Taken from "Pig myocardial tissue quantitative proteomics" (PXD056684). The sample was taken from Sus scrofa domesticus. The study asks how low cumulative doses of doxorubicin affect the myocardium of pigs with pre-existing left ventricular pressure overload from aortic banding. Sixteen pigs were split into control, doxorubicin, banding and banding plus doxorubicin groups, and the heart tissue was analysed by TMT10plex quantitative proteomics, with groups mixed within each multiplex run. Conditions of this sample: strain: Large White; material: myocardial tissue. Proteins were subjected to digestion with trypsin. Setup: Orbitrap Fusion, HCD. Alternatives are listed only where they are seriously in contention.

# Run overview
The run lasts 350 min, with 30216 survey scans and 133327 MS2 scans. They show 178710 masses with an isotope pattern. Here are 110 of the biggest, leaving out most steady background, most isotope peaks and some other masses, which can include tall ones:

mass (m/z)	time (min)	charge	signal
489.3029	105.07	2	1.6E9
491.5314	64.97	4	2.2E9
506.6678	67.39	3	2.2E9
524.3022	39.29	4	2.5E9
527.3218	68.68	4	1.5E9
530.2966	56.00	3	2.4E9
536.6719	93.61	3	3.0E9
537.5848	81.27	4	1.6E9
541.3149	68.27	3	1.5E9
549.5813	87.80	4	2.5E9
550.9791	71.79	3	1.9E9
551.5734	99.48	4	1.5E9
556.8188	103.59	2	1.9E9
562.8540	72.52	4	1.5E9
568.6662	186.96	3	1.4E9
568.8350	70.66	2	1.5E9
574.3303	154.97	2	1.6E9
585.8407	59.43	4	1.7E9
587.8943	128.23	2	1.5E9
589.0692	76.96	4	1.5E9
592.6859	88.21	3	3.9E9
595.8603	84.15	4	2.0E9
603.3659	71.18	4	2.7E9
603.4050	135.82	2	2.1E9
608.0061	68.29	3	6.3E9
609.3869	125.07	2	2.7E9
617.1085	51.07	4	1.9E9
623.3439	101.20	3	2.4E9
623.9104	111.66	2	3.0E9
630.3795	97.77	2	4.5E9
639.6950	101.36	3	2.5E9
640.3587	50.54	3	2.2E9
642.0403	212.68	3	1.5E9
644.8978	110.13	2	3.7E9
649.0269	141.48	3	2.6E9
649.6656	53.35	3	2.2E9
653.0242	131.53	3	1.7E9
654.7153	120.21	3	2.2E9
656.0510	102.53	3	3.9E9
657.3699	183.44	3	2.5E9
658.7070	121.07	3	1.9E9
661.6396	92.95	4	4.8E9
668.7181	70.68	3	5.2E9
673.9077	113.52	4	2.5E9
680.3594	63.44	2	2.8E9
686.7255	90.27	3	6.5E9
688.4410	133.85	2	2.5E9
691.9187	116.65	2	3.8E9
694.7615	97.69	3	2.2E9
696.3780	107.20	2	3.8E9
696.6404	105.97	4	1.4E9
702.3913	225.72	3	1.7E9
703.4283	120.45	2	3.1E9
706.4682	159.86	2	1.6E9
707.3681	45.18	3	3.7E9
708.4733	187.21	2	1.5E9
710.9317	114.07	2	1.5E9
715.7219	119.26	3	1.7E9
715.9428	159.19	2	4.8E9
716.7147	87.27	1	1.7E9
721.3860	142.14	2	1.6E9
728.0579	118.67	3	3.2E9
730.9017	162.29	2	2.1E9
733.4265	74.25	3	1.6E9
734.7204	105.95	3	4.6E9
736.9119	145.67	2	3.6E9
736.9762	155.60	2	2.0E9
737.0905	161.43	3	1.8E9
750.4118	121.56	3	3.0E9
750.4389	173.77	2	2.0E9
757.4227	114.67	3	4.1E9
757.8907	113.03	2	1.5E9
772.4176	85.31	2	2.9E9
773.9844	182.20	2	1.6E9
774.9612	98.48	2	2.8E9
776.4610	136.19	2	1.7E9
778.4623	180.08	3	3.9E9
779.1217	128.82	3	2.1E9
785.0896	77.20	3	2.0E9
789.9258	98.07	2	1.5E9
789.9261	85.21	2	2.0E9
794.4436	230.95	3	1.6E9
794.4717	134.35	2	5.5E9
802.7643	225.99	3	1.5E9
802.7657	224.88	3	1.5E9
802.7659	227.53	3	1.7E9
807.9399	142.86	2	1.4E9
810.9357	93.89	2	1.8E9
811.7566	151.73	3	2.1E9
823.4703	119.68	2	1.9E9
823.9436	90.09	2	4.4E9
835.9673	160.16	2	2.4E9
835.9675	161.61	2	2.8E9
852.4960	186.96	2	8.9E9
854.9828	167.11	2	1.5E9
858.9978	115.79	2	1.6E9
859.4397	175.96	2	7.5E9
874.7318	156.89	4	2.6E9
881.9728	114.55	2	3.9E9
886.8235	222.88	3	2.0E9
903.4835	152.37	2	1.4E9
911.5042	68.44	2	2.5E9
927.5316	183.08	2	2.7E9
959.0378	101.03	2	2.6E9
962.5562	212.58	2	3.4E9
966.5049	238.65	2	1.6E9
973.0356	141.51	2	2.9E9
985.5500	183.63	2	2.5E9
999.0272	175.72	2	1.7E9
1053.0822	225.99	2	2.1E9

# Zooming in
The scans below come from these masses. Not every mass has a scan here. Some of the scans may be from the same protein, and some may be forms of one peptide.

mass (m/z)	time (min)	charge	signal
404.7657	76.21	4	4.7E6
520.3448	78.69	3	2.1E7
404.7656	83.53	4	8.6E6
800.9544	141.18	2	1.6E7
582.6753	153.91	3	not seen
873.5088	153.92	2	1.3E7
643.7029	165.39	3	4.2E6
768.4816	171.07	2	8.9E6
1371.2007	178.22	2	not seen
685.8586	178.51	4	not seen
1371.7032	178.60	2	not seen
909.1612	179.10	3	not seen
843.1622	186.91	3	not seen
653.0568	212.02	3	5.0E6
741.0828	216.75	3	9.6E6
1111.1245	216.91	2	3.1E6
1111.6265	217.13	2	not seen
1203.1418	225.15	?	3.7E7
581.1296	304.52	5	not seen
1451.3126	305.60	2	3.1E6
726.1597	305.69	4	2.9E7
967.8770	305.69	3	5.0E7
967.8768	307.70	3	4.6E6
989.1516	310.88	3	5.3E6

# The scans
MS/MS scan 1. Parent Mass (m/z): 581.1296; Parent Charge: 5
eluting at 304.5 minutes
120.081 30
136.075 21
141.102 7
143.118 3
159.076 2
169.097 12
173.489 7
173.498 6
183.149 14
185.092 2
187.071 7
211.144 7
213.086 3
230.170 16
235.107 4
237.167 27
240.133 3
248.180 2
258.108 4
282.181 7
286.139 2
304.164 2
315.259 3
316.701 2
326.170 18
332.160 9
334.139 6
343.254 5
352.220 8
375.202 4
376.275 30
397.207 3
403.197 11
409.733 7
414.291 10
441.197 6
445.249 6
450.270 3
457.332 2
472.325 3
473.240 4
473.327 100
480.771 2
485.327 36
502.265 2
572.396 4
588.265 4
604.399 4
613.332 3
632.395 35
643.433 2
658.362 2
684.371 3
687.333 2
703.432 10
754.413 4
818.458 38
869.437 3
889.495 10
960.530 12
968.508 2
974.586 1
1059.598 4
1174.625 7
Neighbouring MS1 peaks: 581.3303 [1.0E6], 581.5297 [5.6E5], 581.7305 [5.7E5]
Peak identities:
imm. F	120.08
imm. Y	136.08
internal AP-CO	141.10
internal AD-CO	159.08
internal AP	169.10
internal PI-CO	183.15
internal DP-CO	185.09
internal AD	187.07
internal PI	211.14
internal DP	213.09
cleaved tag	230.17
internal AY	235.11
y2 2+	237.17
internal APA	240.13
internal ADA	258.11
internal PIA	282.18
internal AVD	286.14
a1	315.26
internal DPI	326.17
internal PAY	332.16
internal FAD	334.14
b1	343.25
y1	376.28
internal APAY	403.20
b2	414.29
internal DPID	441.20
internal PIAPA	450.27
a3	457.33
internal PIDF	473.24
y2	473.33
b3	485.33
internal PAYAV	502.27
y3	572.40
a4	604.40
internal PIAPAY	613.33
b4	632.40
y4	643.43
b5	703.43
b6	818.46
b7	889.50
b8	960.53
y7	974.59
b9	1059.60
b10	1174.63
Leading candidate: [+229.1629]-IAAFADAAVDPIDFPIAPAYAVPK[+229.1629]
Reliability: high, 99%

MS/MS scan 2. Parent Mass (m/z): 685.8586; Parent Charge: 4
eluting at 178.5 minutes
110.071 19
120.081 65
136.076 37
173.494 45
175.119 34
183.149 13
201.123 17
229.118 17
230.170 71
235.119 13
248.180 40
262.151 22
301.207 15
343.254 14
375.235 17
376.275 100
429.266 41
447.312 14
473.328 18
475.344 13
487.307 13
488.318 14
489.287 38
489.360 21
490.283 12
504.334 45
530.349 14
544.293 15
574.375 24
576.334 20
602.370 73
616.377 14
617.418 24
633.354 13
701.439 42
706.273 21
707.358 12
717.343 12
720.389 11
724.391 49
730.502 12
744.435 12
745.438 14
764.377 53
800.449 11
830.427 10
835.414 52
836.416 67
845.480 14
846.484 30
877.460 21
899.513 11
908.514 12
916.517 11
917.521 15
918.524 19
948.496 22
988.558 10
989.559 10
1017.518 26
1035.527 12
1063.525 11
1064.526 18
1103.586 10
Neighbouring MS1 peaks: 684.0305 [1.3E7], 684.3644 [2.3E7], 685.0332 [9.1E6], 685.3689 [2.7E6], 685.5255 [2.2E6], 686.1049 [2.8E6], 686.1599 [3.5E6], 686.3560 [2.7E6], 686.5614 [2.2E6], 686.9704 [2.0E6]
Peak identities:
imm. Y	136.08
cleaved tag	230.17
y1	376.28
y2-NH3	487.31
y2	504.33
b3	544.29
y3	617.42
b4	707.36
y4	730.50
b5	764.38
b6	877.46
b7	948.50
b8	1035.53
Leading candidate: [+229.1629]-QGEYGLASIC[+57.0215]NGGGGASAMLIQK[+229.1629]
Reliability: fairly high, 90%

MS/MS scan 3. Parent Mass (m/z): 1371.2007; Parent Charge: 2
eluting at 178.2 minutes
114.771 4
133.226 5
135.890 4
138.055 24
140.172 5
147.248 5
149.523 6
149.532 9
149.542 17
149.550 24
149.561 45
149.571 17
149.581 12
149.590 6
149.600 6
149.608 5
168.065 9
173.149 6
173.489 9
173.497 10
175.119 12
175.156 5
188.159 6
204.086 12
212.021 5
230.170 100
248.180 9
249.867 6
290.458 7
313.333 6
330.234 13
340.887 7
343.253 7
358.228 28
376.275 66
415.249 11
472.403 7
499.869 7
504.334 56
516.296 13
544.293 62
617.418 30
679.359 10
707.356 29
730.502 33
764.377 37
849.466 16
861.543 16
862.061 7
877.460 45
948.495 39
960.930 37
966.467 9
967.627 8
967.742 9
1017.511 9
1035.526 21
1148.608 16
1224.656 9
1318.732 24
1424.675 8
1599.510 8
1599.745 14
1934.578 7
Against scan 2, this peptide measures about 0.98 Da heavier. Shared peaks include scan 2's b5, b6, b7, b8, y1, y2, y3 and y4.
Peak identities:
cleaved tag	230.17
a1	330.23
b1	358.23
y1	376.28
b2	415.25
y2	504.33
a3	516.30
b3	544.29
y3	617.42
a4	679.36
b4	707.36
y4	730.50
b5	764.38
a6	849.47
y5	861.54
b6	877.46
b7	948.50
b8-H2O	1017.51
b8	1035.53
b9	1148.61
y12	1318.73
Leading candidate: [+229.1629]-QGEYGLASIC[+57.0215]N[+0.9840]GGGGASAMLIQK[+229.1629]
Reliability: fairly high, 90%

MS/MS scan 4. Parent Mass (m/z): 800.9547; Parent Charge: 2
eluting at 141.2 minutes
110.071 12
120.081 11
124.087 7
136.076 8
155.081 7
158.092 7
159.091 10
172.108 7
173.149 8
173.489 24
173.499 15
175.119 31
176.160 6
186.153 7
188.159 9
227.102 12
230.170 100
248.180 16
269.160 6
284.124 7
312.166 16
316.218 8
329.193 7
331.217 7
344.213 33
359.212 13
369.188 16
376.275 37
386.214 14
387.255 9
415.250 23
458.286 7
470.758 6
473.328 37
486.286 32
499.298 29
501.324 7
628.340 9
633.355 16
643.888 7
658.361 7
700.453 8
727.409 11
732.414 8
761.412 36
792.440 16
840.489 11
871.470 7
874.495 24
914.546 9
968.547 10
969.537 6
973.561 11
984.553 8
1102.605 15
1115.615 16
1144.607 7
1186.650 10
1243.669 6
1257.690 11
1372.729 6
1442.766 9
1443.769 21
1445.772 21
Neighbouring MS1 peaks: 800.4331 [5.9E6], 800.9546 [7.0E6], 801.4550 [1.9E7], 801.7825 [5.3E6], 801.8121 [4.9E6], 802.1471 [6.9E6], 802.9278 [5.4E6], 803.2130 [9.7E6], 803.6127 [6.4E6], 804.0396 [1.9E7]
Peak identities:
imm. F	120.08
internal GP	155.08
y1-NH3	158.09
y1	175.12
cleaved tag	230.17
y3-NH3	312.17
a1	316.22
y3	329.19
b1	344.21
y4-NH3	369.19
y4	386.21
a2	387.26
b2	415.25
b3	486.29
y5	499.30
y6	628.34
b4	633.36
y7	727.41
b5	761.41
prec-NH3 2+	792.44
y8	840.49
b6	874.50
y9	968.55
b7	973.56
b8	1102.61
y10	1115.62
y11	1186.65
y12	1257.69
Leading candidate: [+229.1629]-NAAFQLVELGPGR
Reliability: high, 99%

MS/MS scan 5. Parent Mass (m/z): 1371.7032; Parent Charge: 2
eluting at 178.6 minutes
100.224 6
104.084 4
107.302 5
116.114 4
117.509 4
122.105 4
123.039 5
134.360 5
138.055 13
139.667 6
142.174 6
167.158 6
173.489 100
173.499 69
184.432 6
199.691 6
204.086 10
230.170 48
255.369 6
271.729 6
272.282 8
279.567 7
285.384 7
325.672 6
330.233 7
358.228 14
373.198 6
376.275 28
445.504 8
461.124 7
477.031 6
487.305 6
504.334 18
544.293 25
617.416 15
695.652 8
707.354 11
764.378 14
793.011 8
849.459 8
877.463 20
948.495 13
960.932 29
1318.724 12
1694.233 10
Peak identities:
cleaved tag	230.17
a1	330.23
b1	358.23
y1	376.28
y2-NH3	487.31
y2	504.33
b3	544.29
y3	617.42
b4	707.35
b5	764.38
a6	849.46
b6	877.46
b7	948.50
y12	1318.72
Leading candidate: [+229.1629]-QGEYGLASIC[+57.0215]N[+0.9840]GGGGASAMLIQK[+229.1629] via the M+1 peak
Reliability: fairly high, 90%

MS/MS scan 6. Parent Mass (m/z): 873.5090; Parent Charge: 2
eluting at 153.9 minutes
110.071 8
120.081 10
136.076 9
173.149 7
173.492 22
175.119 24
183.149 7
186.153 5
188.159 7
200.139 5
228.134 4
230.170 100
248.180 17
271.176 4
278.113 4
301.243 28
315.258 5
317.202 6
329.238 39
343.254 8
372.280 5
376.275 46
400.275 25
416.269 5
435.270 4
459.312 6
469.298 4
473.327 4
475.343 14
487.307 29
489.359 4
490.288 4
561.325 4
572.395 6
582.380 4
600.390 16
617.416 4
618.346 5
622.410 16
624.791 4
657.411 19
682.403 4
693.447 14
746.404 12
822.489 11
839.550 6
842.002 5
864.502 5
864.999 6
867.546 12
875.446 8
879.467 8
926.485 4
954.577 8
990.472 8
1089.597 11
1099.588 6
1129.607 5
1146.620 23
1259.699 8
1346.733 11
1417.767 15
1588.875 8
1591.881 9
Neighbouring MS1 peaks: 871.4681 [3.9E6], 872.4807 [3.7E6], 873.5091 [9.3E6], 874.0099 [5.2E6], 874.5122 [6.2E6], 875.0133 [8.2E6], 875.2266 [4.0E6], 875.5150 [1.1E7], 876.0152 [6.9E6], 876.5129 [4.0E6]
Peak identities:
imm. F	120.08
y1	175.12
cleaved tag	230.17
y2-NH3	271.18
a1	301.24
b1	329.24
a2	372.28
b2	400.28
y3	435.27
a3	459.31
b3-H2O	469.30
b3	487.31
a4	572.40
b4-H2O	582.38
b4	600.39
b5	657.41
a7	839.55
prec-H2O 2+	864.50
prec-NH3 2+	865.00
b7	867.55
y7	879.47
b8	954.58
y9	1089.60
y10-NH3	1129.61
y10	1146.62
y11	1259.70
y12	1346.73
y13	1417.77
Leading candidate: [+229.1629]-VASLGPISQQTFLR
Reliability: high, 99%

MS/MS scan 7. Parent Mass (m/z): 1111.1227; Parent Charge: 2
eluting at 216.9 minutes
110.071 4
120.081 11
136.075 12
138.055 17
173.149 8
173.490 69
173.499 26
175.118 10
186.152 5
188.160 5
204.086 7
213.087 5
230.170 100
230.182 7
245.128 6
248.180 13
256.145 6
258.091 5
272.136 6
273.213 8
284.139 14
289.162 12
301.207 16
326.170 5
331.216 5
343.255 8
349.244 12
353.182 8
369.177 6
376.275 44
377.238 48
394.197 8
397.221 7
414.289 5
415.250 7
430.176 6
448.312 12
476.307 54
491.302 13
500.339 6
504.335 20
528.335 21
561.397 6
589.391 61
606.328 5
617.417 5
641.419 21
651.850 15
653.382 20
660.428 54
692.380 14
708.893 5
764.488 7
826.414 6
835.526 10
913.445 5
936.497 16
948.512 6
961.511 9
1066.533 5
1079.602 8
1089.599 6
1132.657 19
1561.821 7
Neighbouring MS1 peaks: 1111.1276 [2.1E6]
Peak identities:
imm. F	120.08
cleaved tag	230.17
a1	349.24
internal PAEA	369.18
y1	376.28
b1	377.24
internal PC[+57.0215]AT	430.18
a2	448.31
b2	476.31
y2	504.34
a3	561.40
b3	589.39
y3	617.42
b4	660.43
y4	764.49
y5	835.53
b8	1089.60
y8	1132.66
y12	1561.82
Leading candidate: [+229.1629]-FVLAPC[+57.0215]ATPAEAFIQK[+229.1629]
Reliability: high, 99%

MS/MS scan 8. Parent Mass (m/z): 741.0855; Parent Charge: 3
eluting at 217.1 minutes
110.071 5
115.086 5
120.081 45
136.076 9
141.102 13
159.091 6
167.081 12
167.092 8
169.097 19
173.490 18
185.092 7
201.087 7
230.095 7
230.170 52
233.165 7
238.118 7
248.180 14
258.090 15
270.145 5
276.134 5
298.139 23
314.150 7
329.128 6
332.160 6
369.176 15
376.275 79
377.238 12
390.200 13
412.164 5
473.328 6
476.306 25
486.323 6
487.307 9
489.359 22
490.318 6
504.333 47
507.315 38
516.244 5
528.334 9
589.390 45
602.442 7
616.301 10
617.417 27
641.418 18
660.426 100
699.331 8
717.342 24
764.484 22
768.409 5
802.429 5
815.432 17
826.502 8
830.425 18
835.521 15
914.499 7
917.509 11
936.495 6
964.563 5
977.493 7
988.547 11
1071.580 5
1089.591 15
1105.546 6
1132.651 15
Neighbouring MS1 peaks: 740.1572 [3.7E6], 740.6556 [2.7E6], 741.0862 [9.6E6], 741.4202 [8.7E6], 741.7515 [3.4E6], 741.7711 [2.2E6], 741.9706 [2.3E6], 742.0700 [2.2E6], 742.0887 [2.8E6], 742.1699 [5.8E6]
Same neutral mass as scan 7, in a different charge state and at about the same time. The peaks in common include that scan's b4, b8, y1, y2, y3, y4, y5 and y8.
Peak identities:
imm. F	120.08
internal AP-CO	141.10
internal AP	169.10
internal AE	201.09
internal PC[+57.0215]-CO	230.10
cleaved tag	230.17
internal PC[+57.0215]	258.09
internal ATP	270.15
internal PAE	298.14
internal APC[+57.0215]	329.13
internal PAEA	369.18
y1	376.28
b1	377.24
b2	476.31
y2-H2O	486.32
y2-NH3	487.31
y2	504.33
internal PAEAF	516.24
b3	589.39
y3	617.42
b4	660.43
y4	764.48
y5	835.52
y15-NH3 2+	914.50
b6	917.51
y6	964.56
b7	988.55
b8-H2O	1071.58
b8	1089.59
y8	1132.65
Leading candidate: [+229.1629]-FVLAPC[+57.0215]ATPAEAFIQK[+229.1629]
Reliability: high, 99%
Probable co-eluting peptide: [+229.1629]-QGLLPLTFADPADYNK[+229.1629], 3+, precursor 741.08. Ions: y2 490.32, b3 528.33, b4 641.42, y4 768.41, y6 936.50

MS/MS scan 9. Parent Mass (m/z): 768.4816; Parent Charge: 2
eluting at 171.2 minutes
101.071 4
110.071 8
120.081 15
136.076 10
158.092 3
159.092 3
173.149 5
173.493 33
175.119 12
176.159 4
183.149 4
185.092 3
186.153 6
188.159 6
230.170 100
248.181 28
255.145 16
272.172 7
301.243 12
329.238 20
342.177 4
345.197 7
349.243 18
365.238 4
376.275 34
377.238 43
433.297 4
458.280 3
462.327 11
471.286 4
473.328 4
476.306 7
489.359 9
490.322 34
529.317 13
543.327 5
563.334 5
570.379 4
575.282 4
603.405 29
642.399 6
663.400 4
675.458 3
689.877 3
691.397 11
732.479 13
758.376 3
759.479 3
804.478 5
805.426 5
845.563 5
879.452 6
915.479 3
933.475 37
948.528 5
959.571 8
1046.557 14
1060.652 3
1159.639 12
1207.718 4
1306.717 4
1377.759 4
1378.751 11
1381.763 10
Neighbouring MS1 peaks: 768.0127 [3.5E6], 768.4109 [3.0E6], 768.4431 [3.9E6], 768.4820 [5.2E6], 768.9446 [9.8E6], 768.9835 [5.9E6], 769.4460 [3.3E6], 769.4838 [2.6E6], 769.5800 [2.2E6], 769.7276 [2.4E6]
Peak identities:
imm. Q	101.07
imm. F	120.08
cleaved tag	230.17
a1	301.24
b1	329.24
y1	376.28
b2	476.31
y2	489.36
b3	563.33
a4	663.40
y4	675.46
b4	691.40
y5	732.48
prec-H2O 2+	759.48
b5	804.48
y6	845.56
b7	948.53
y8	1060.65
y9	1207.72
Leading candidate: [+229.1629]-VFSQLGSVLK[+229.1629]
Reliability: high, 99%
Probable co-eluting peptide: [+229.1629]-FILPSTAFASPR, 2+, precursor 768.44. Ions: y1 175.12, y2 272.17, b2 490.32, b3 603.41, y9 933.48, b7 959.57, y10 1046.56, y11 1159.64

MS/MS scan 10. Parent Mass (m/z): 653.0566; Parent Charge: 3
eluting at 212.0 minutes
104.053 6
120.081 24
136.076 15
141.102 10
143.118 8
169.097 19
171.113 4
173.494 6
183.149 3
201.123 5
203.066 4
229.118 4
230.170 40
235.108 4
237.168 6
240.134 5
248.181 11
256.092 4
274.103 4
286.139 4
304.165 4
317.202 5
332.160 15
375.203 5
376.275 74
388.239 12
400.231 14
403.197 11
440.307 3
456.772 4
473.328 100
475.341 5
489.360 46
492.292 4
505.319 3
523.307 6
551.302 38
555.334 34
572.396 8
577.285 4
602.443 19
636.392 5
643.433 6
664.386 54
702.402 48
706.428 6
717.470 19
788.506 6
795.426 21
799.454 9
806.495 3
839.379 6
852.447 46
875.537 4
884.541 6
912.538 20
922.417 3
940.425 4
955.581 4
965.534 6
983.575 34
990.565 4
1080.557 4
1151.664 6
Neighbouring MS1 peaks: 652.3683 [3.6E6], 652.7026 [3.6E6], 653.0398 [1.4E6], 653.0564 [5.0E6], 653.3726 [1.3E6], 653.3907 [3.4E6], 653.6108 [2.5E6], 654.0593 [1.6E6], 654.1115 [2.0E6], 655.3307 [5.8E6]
Compared with scan 1, this peptide measures about 944.46 Da lighter. Shared peaks include that scan's y1, y2, y2 2+, y3 and y4.
Peak identities:
imm. F	120.08
imm. Y	136.08
internal AP-CO	141.10
internal AV-CO	143.12
internal AP	169.10
internal AV	171.11
internal ID-CO	201.12
internal ID	229.12
cleaved tag	230.17
internal AY	235.11
y2 2+	237.17
internal APA	240.13
internal PAY	332.16
y1	376.28
internal APAY	403.20
b2	440.31
y2	473.33
b3	555.33
y3	572.40
y4	643.43
b4	702.40
b5	799.45
y5	806.50
a6	884.54
b6	912.54
a7	955.58
b7	983.58
b9	1151.66
Leading candidate: [+229.1629]-PIDFPIAPAYAVPK[+229.1629]
Reliability: high, 99%

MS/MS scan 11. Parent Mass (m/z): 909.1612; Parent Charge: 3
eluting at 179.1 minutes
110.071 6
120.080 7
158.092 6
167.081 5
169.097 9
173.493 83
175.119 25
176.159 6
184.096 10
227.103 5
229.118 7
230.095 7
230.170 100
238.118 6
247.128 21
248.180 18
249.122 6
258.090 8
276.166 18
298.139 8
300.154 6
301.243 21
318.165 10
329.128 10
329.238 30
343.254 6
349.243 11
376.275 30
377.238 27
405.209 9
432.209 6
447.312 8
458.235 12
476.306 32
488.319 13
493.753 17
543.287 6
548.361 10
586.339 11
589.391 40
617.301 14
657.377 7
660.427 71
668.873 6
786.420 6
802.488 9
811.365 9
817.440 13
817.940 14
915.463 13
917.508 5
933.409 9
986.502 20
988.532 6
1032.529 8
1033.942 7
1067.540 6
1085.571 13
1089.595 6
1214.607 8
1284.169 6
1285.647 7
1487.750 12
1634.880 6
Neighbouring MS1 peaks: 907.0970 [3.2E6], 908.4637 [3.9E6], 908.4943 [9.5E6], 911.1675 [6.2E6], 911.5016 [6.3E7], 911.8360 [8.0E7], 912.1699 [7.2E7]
Peak identities:
imm. F	120.08
y1-NH3	158.09
y1	175.12
cleaved tag	230.17
y2	276.17
internal PAE	298.14
internal APC[+57.0215]	329.13
a1	349.24
b1	377.24
y3	405.21
b2	476.31
b3	589.39
b4	660.43
y9 2+	668.87
y12 2+	817.44
y12 2+ isotope	817.94
b6	917.51
y17 2+	1067.54
b8	1089.60
Leading candidate: [+229.1629]-FVLAPC[+57.0215]ATPAEAFIQK[+229.1629]DETR via the M+3 peak
Reliability: high, 99%

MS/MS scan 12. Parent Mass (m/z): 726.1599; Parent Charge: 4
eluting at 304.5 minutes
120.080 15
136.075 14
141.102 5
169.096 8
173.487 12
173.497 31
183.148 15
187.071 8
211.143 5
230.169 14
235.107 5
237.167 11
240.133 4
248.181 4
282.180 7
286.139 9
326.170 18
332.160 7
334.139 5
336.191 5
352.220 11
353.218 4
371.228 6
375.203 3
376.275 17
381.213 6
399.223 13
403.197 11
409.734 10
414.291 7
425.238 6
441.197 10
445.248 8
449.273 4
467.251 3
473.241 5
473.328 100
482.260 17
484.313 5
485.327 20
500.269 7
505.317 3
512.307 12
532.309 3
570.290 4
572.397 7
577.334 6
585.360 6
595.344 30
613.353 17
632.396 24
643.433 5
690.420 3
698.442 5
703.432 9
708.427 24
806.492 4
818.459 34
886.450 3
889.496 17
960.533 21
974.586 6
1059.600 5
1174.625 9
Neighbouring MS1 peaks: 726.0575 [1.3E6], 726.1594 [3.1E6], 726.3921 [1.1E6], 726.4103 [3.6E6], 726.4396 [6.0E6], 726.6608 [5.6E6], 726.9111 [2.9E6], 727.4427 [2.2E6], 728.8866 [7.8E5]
The same neutral mass as scan 1, in a different charge state and at about the same time. The peaks in common include that scan's b9, b10, y1, y2, y2 2+, y3, y4 and y7.
Peak identities:
imm. F	120.08
imm. Y	136.08
internal AP-CO	141.10
internal AP	169.10
internal PI-CO	183.15
internal AD	187.07
internal PI	211.14
cleaved tag	230.17
internal AY	235.11
y2 2+	237.17
internal APA	240.13
internal PIA	282.18
internal AVD	286.14
internal DPI	326.17
internal PAY	332.16
internal FAD	334.14
internal IAPA	353.22
y1	376.28
internal APAY	403.20
b2	414.29
internal VDPI	425.24
internal DPID	441.20
internal PIDF	473.24
y2	473.33
b3	485.33
internal PIDFP	570.29
y3	572.40
b4	632.40
y4	643.43
b5	703.43
y5	806.49
b6	818.46
b7	889.50
b8	960.53
y7	974.59
b9	1059.60
b10	1174.63
Leading candidate: [+229.1629]-IAAFADAAVDPIDFPIAPAYAVPK[+229.1629]
Reliability: high, 99%

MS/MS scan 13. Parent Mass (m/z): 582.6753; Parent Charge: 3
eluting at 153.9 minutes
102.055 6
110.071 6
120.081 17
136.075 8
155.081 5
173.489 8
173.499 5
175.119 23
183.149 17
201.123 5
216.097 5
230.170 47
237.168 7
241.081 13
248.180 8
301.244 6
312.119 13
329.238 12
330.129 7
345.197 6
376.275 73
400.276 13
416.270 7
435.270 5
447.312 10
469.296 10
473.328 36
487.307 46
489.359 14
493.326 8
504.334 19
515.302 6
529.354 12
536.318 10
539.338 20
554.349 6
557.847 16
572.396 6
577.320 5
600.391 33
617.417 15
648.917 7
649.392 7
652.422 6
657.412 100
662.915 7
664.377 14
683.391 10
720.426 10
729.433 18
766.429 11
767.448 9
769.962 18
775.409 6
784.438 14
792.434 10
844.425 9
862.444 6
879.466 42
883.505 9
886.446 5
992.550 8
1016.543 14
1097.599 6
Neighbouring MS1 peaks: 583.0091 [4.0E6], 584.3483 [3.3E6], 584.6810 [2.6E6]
The same neutral mass as scan 6, at another charge and at about the same time. Shared peaks include that scan's b1, b2, b3, b4, b5, y1, y3 and y7.
Peak identities:
imm. F	120.08
y1	175.12
cleaved tag	230.17
a1	301.24
b1	329.24
b2	400.28
y3	435.27
b3-H2O	469.30
b3	487.31
y4	536.32
a4	572.40
b4	600.39
b5	657.41
y5	664.38
y6-NH3	775.41
y6	792.43
y7-NH3	862.44
y7	879.47
y8	992.55
Leading candidate: [+229.1629]-VASLGPISQQTFLR
Reliability: high, 99%

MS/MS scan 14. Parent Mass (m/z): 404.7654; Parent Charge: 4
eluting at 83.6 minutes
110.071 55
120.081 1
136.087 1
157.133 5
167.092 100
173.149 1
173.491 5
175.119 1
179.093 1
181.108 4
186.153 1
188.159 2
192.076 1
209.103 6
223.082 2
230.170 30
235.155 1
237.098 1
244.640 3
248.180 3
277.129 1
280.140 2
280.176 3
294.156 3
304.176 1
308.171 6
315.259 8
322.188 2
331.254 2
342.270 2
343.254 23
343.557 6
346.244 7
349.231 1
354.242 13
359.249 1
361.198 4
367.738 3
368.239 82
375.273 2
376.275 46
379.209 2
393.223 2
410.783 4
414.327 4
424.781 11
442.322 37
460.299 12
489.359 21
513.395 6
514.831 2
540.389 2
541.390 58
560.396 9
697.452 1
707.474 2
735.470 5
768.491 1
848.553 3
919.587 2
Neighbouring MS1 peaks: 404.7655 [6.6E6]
Peak identities:
imm. H	110.07
internal AH-CO	181.11
internal AH	209.10
cleaved tag	230.17
internal AHA	280.14
internal H[+57.0215]L-CO	280.18
internal VH[+57.0215]	294.16
internal H[+57.0215]L	308.17
a1	315.26
internal LAH	322.19
b1	343.25
y4 2+	349.23
y1-NH3	359.25
b4 2+	368.24
y1	376.28
internal H[+57.0215]LA	379.21
internal VVH[+57.0215]	393.22
a2	414.33
b5 2+	424.78
b2	442.32
b6 2+	460.30
y2	489.36
a3	513.40
b3	541.39
y3	560.40
y4	697.45
a4	707.47
b4	735.47
y5	768.49
b5	848.55
b6	919.59
Leading candidate: [+229.1629]-IVVH[+57.0215]LAHALK[+229.1629]
Reliability: fairly high, 90%

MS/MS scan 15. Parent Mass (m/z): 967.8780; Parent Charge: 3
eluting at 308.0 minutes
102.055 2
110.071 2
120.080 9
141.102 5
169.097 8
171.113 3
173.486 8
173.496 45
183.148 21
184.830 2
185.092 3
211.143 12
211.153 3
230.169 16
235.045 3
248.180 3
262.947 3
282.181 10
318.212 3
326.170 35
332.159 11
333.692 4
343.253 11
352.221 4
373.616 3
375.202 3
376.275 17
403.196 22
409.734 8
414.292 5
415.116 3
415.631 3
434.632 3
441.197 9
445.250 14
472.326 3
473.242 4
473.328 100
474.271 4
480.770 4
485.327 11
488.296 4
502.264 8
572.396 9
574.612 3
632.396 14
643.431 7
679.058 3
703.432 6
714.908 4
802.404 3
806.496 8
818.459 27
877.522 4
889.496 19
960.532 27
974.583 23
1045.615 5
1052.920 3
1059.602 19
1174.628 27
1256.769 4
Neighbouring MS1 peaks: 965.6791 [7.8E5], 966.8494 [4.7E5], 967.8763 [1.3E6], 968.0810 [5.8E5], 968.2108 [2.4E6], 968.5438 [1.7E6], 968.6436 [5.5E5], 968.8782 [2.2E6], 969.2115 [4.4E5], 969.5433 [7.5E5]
Same neutral mass as scan 1, at another charge, but 3 min later. Shared peaks include scan 1's b8, b9, b10, y1, y2, y3, y4 and y7.
Peak identities:
imm. F	120.08
internal AP-CO	141.10
internal AP	169.10
internal AV	171.11
internal PI-CO	183.15
internal PI	211.14
cleaved tag	230.17
internal PIA	282.18
internal DPI	326.17
internal PAY	332.16
b1	343.25
y1	376.28
internal APAY	403.20
b2	414.29
internal DPID	441.20
internal PIDF	473.24
y2	473.33
b3	485.33
internal PAYAV	502.26
y3	572.40
b4	632.40
y4	643.43
b5	703.43
y5	806.50
b6	818.46
b7	889.50
b8	960.53
y7	974.58
y8	1045.62
b9	1059.60
b10	1174.63
Leading candidate: [+229.1629]-IAAFADAAVDPIDFPIAPAYAVPK[+229.1629]
Reliability: high, 99%

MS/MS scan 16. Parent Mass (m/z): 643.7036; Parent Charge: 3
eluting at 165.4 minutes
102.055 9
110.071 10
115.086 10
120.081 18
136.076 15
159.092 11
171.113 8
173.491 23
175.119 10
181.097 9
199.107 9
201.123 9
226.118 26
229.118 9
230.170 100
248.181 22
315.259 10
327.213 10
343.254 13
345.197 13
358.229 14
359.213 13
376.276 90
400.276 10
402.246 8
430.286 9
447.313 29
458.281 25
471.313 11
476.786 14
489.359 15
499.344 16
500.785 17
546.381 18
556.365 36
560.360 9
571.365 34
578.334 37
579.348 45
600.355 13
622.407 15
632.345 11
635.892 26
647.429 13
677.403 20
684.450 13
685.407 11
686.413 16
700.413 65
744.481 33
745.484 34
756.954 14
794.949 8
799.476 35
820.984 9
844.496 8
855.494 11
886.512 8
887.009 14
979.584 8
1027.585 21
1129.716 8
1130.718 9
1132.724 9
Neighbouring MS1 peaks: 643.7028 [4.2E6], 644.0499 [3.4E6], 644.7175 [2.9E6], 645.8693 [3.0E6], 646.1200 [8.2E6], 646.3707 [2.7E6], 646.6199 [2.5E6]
Peak identities:
imm. E	102.06
cleaved tag	230.17
b1	359.21
y1	376.28
a2	430.29
b2	458.28
b3	571.37
y3	578.33
y4	677.40
b4	684.45
b5	799.48
b7	1027.59
Leading candidate: [+229.1629]-EVLIDIDPQVSDK[+229.1629]
Reliability: high, 99%

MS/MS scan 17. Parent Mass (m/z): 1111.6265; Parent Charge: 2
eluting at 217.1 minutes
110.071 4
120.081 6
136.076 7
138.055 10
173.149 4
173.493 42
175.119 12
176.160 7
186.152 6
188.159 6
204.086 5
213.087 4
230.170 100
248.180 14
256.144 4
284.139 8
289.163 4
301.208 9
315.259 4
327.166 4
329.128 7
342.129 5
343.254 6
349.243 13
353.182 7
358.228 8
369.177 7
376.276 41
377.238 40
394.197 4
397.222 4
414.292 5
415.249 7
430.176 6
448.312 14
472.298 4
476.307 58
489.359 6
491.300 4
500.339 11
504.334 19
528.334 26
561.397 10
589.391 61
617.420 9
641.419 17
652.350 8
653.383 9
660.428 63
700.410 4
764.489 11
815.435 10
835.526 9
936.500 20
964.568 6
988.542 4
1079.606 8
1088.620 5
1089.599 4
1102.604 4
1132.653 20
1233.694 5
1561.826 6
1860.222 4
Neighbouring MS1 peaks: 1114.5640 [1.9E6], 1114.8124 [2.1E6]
Peak identities:
imm. F	120.08
cleaved tag	230.17
internal APC[+57.0215]	329.13
a1	349.24
internal PAEA	369.18
y1	376.28
b1	377.24
internal PC[+57.0215]AT	430.18
a2	448.31
b2	476.31
y2	504.33
a3	561.40
b3	589.39
y3	617.42
b4	660.43
y4	764.49
y5	835.53
y6	964.57
b7	988.54
b8	1089.60
prec-NH3 2+	1102.60
y8	1132.65
y9	1233.69
y12	1561.83
Leading candidate: [+229.1629]-FVLAPC[+57.0215]ATPAEAFIQK[+229.1629] via the M+1 peak
Reliability: high, 99%

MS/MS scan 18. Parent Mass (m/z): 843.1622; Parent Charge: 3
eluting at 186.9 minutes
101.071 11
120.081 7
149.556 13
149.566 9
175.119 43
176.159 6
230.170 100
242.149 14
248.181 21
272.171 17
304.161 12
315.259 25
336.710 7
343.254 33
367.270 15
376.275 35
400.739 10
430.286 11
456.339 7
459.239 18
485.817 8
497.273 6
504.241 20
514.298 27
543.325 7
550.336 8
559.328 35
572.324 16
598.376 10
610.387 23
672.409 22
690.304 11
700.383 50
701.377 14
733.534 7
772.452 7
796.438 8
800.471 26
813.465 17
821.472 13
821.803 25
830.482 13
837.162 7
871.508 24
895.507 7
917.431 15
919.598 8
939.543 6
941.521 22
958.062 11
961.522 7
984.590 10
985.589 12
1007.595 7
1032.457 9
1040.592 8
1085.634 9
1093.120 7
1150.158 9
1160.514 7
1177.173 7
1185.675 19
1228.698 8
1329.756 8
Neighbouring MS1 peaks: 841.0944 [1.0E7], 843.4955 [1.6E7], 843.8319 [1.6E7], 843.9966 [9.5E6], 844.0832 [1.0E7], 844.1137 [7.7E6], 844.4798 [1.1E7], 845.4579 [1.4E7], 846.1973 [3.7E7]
Peak identities:
imm. Q	101.07
y1	175.12
cleaved tag	230.17
y2	304.16
a1	315.26
b1	343.25
b2	430.29
y6 2+	485.82
y4-NH3	497.27
y4	514.30
y7 2+	550.34
b3	559.33
b4	672.41
y11 2+	772.45
b5	800.47
prec-H2O 3+	837.16
b6	871.51
b13 2+	958.06
b7	984.59
b7 isotope	985.59
b14 2+	1007.60
y16-H2O 2+	1040.59
b8	1085.63
y17 2+	1093.12
b17 2+	1177.17
y8	1228.70
y9	1329.76
Leading candidate: [+229.1629]-LSEIQALTLTEEK[+229.1629]VPLER
Reliability: high, 99%
Probable co-eluting peptide: [+229.1629]-NDLQLQVQAEQDNLADAEER, 3+, precursor 843.42. Ions: b2 459.24, y4 504.24, b3 572.32, y6 690.30, b4 700.38, b5 813.47, y8 917.43, b6 941.52, y9 1032.46, y10 1160.51

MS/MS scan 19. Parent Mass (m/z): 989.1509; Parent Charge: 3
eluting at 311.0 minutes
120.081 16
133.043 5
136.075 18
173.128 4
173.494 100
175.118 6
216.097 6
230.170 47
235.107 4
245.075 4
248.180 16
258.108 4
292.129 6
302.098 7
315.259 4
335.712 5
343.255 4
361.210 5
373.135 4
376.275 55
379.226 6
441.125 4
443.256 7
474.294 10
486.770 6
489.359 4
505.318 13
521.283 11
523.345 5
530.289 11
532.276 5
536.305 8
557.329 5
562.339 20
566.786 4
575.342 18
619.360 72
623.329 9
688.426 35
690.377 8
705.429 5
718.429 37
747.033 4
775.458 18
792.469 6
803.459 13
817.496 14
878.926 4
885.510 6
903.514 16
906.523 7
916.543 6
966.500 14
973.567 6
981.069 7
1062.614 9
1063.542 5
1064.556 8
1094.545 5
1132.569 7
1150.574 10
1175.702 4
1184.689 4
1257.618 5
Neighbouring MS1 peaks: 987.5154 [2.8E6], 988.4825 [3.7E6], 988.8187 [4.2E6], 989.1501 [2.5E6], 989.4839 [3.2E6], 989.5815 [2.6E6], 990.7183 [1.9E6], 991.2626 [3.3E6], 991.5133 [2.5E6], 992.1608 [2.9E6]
Peak identities: nothing assigned
Leading candidate: no peptide assigned

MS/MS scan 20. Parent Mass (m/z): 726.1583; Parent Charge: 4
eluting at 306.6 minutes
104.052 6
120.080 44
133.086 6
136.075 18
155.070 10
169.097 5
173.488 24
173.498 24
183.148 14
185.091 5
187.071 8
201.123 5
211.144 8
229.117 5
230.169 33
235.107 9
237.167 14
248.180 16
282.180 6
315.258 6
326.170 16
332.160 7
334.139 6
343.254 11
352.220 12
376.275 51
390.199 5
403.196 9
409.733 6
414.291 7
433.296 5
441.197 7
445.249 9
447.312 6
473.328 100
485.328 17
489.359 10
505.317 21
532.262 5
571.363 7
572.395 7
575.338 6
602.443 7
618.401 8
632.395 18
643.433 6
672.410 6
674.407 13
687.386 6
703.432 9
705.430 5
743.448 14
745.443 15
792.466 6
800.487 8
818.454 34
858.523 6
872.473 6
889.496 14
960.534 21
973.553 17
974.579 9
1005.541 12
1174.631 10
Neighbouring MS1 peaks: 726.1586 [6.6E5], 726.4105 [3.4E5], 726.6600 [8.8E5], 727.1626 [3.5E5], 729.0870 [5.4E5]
The same precursor as scan 12, but 2 min later. Recurring here: that scan's b8, b10, y1, y2, y2 2+, y3, y4 and y7.
Peak identities:
imm. F	120.08
imm. Y	136.08
internal AP	169.10
internal PI-CO	183.15
internal AD	187.07
internal ID-CO	201.12
internal PI	211.14
internal ID	229.12
cleaved tag	230.17
internal AY	235.11
y2 2+	237.17
internal PIA	282.18
a1	315.26
internal DPI	326.17
internal PAY	332.16
internal FAD	334.14
b1	343.25
y1	376.28
internal APAY	403.20
b2	414.29
internal DPID	441.20
y2	473.33
b3	485.33
y3	572.40
b4	632.40
y4	643.43
b5	703.43
b6	818.45
b7	889.50
b8	960.53
y7	974.58
b10	1174.63
Leading candidate: [+229.1629]-IAAFADAAVDPIDFPIAPAYAVPK[+229.1629]
Reliability: high, 99%

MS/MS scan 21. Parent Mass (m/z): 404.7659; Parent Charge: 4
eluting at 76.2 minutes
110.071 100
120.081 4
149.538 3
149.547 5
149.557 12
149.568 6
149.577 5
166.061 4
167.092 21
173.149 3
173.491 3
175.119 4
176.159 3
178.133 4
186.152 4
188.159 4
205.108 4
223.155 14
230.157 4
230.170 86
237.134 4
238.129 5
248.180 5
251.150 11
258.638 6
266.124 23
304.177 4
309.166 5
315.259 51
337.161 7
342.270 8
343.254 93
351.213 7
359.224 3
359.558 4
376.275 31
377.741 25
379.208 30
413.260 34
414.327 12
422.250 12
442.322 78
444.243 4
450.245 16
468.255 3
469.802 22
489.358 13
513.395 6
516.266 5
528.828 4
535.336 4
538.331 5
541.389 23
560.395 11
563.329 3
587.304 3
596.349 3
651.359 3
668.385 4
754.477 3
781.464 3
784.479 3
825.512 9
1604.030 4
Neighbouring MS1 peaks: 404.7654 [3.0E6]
The same precursor as scan 14, but 7 min earlier. A modification may sit on another residue here, which would move the fragments between the two sites. Shared peaks include that scan's b1, b2, b3, y1, y2 and y3.
Peak identities:
imm. H	110.07
internal HL-CO	223.16
cleaved tag	230.17
internal VH	237.13
internal AH[+57.0215]-CO	238.13
internal HL	251.15
internal AH[+57.0215]	266.12
a1	315.26
internal AH[+57.0215]A	337.16
b1	343.25
y7 3+	359.22
y7 3+ isotope	359.56
y1	376.28
y4 2+	377.74
internal LAH[+57.0215]	379.21
y5 2+	413.26
a2	414.33
b2	442.32
internal LAH[+57.0215]A	450.25
y6 2+	469.80
y2	489.36
a3	513.40
internal HLAH[+57.0215]	516.27
b7 2+	528.83
y7 2+	538.33
b3	541.39
y3	560.40
y4	754.48
y5	825.51
Leading candidate: [+229.1629]-IVVHLAH[+57.0215]ALK[+229.1629]
Reliability: fairly high, 90%

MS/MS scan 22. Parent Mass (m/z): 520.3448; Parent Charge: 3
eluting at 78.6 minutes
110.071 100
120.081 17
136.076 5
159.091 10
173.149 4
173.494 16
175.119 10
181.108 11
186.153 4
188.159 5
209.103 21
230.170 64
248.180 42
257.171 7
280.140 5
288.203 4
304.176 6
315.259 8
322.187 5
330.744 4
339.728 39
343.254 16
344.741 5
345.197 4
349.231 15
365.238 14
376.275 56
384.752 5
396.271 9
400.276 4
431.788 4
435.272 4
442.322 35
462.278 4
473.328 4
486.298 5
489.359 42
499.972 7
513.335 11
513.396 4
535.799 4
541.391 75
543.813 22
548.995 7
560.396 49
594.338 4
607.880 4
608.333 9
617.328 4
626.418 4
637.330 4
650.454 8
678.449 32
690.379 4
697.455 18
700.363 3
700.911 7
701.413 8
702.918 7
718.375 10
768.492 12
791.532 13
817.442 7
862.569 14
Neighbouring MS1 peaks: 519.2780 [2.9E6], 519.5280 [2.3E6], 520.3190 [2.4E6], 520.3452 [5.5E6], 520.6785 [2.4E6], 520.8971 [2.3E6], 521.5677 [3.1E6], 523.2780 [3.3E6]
Compared with scan 14, the neutral mass is about 57.02 Da lighter. The peaks in common include scan 14's b2, b3, y1, y2, y3, y4, y4 2+ and y5. Moved by the same mass, divided by the ion's charge: that scan's b4 to 678.45, b4 2+ to 339.73, b5 to 791.53, b5 2+ to 396.27, b6 to 862.57.
Peak identities:
imm. H	110.07
internal AH-CO	181.11
internal AH	209.10
cleaved tag	230.17
internal AHA	280.14
a1	315.26
internal HLA	322.19
b4 2+	339.73
b1	343.25
y4 2+	349.23
y1	376.28
y5 2+	384.75
b5 2+	396.27
b6 2+	431.79
b2	442.32
y2	489.36
a3	513.40
b3	541.39
y3	560.40
a4	650.45
b4	678.45
y4	697.46
y5	768.49
b5	791.53
b6	862.57
Leading candidate: [+229.1629]-IVVHLAHALK[+229.1629]
Reliability: high, 99%

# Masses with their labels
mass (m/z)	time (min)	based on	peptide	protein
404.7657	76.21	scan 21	[+229.1629]-IVVHLAH[+57.0215]ALK[+229.1629]	ACAT1
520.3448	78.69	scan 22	[+229.1629]-IVVHLAHALK[+229.1629]	ACAT1
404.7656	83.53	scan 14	[+229.1629]-IVVH[+57.0215]LAHALK[+229.1629]	ACAT1
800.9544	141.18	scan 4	[+229.1629]-NAAFQLVELGPGR	Protein arginine methyltransferase NDUFAF7 (A0A481DL46)
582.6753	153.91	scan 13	[+229.1629]-VASLGPISQQTFLR	Protein arginine methyltransferase NDUFAF7 (A0A481DL46)
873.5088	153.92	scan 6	[+229.1629]-VASLGPISQQTFLR	Protein arginine methyltransferase NDUFAF7 (A0A481DL46)
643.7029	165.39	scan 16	[+229.1629]-EVLIDIDPQVSDK[+229.1629]	Protein arginine methyltransferase NDUFAF7 (A0A481DL46)
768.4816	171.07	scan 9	[+229.1629]-VFSQLGSVLK[+229.1629]	Protein arginine methyltransferase NDUFAF7 (A0A481DL46)
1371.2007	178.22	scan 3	[+229.1629]-QGEYGLASIC[+57.0215]N[+0.9840]GGGGASAMLIQK[+229.1629]	ACAT1
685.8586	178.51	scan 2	[+229.1629]-QGEYGLASIC[+57.0215]NGGGGASAMLIQK[+229.1629]	ACAT1
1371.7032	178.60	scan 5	[+229.1629]-QGEYGLASIC[+57.0215]N[+0.9840]GGGGASAMLIQK[+229.1629] via the M+1 peak	ACAT1
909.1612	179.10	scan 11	[+229.1629]-FVLAPC[+57.0215]ATPAEAFIQK[+229.1629]DETR via the M+3 peak	Protein arginine methyltransferase NDUFAF7 (A0A481DL46)
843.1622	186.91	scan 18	[+229.1629]-LSEIQALTLTEEK[+229.1629]VPLER	Protein arginine methyltransferase NDUFAF7 (A0A481DL46)
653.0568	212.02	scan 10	[+229.1629]-PIDFPIAPAYAVPK[+229.1629]	ACAT1
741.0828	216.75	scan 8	[+229.1629]-FVLAPC[+57.0215]ATPAEAFIQK[+229.1629]	Protein arginine methyltransferase NDUFAF7 (A0A481DL46)
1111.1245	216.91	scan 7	[+229.1629]-FVLAPC[+57.0215]ATPAEAFIQK[+229.1629]	Protein arginine methyltransferase NDUFAF7 (A0A481DL46)
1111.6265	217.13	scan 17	[+229.1629]-FVLAPC[+57.0215]ATPAEAFIQK[+229.1629] via the M+1 peak	Protein arginine methyltransferase NDUFAF7 (A0A481DL46)
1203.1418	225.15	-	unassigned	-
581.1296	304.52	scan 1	[+229.1629]-IAAFADAAVDPIDFPIAPAYAVPK[+229.1629]	ACAT1
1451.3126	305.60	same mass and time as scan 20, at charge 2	[+229.1629]-IAAFADAAVDPIDFPIAPAYAVPK[+229.1629]	ACAT1
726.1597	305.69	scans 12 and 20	[+229.1629]-IAAFADAAVDPIDFPIAPAYAVPK[+229.1629]	ACAT1
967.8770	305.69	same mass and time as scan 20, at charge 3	[+229.1629]-IAAFADAAVDPIDFPIAPAYAVPK[+229.1629]	ACAT1
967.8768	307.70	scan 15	[+229.1629]-IAAFADAAVDPIDFPIAPAYAVPK[+229.1629]	ACAT1
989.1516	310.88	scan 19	unassigned	-

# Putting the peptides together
- Scans 1, 2, 3, 5, 10, 12, 14, 15, 20, 21 and 22: 4 peptides of Acetyl-CoA acetyltransferase, mitochondrial (ACAT1, A0A4X1UUQ1). These scans cover residues 311-334 and 393-425 of its 426 residues.
- Scans 4, 6, 7, 8, 9, 11, 13, 16, 17 and 18: 7 peptides of Protein arginine methyltransferase NDUFAF7 (A0A481DL46). These scans cover residues 129-141, 151-160, 175-192, 249-261, 264-283 and 362-375 of its 455 residues.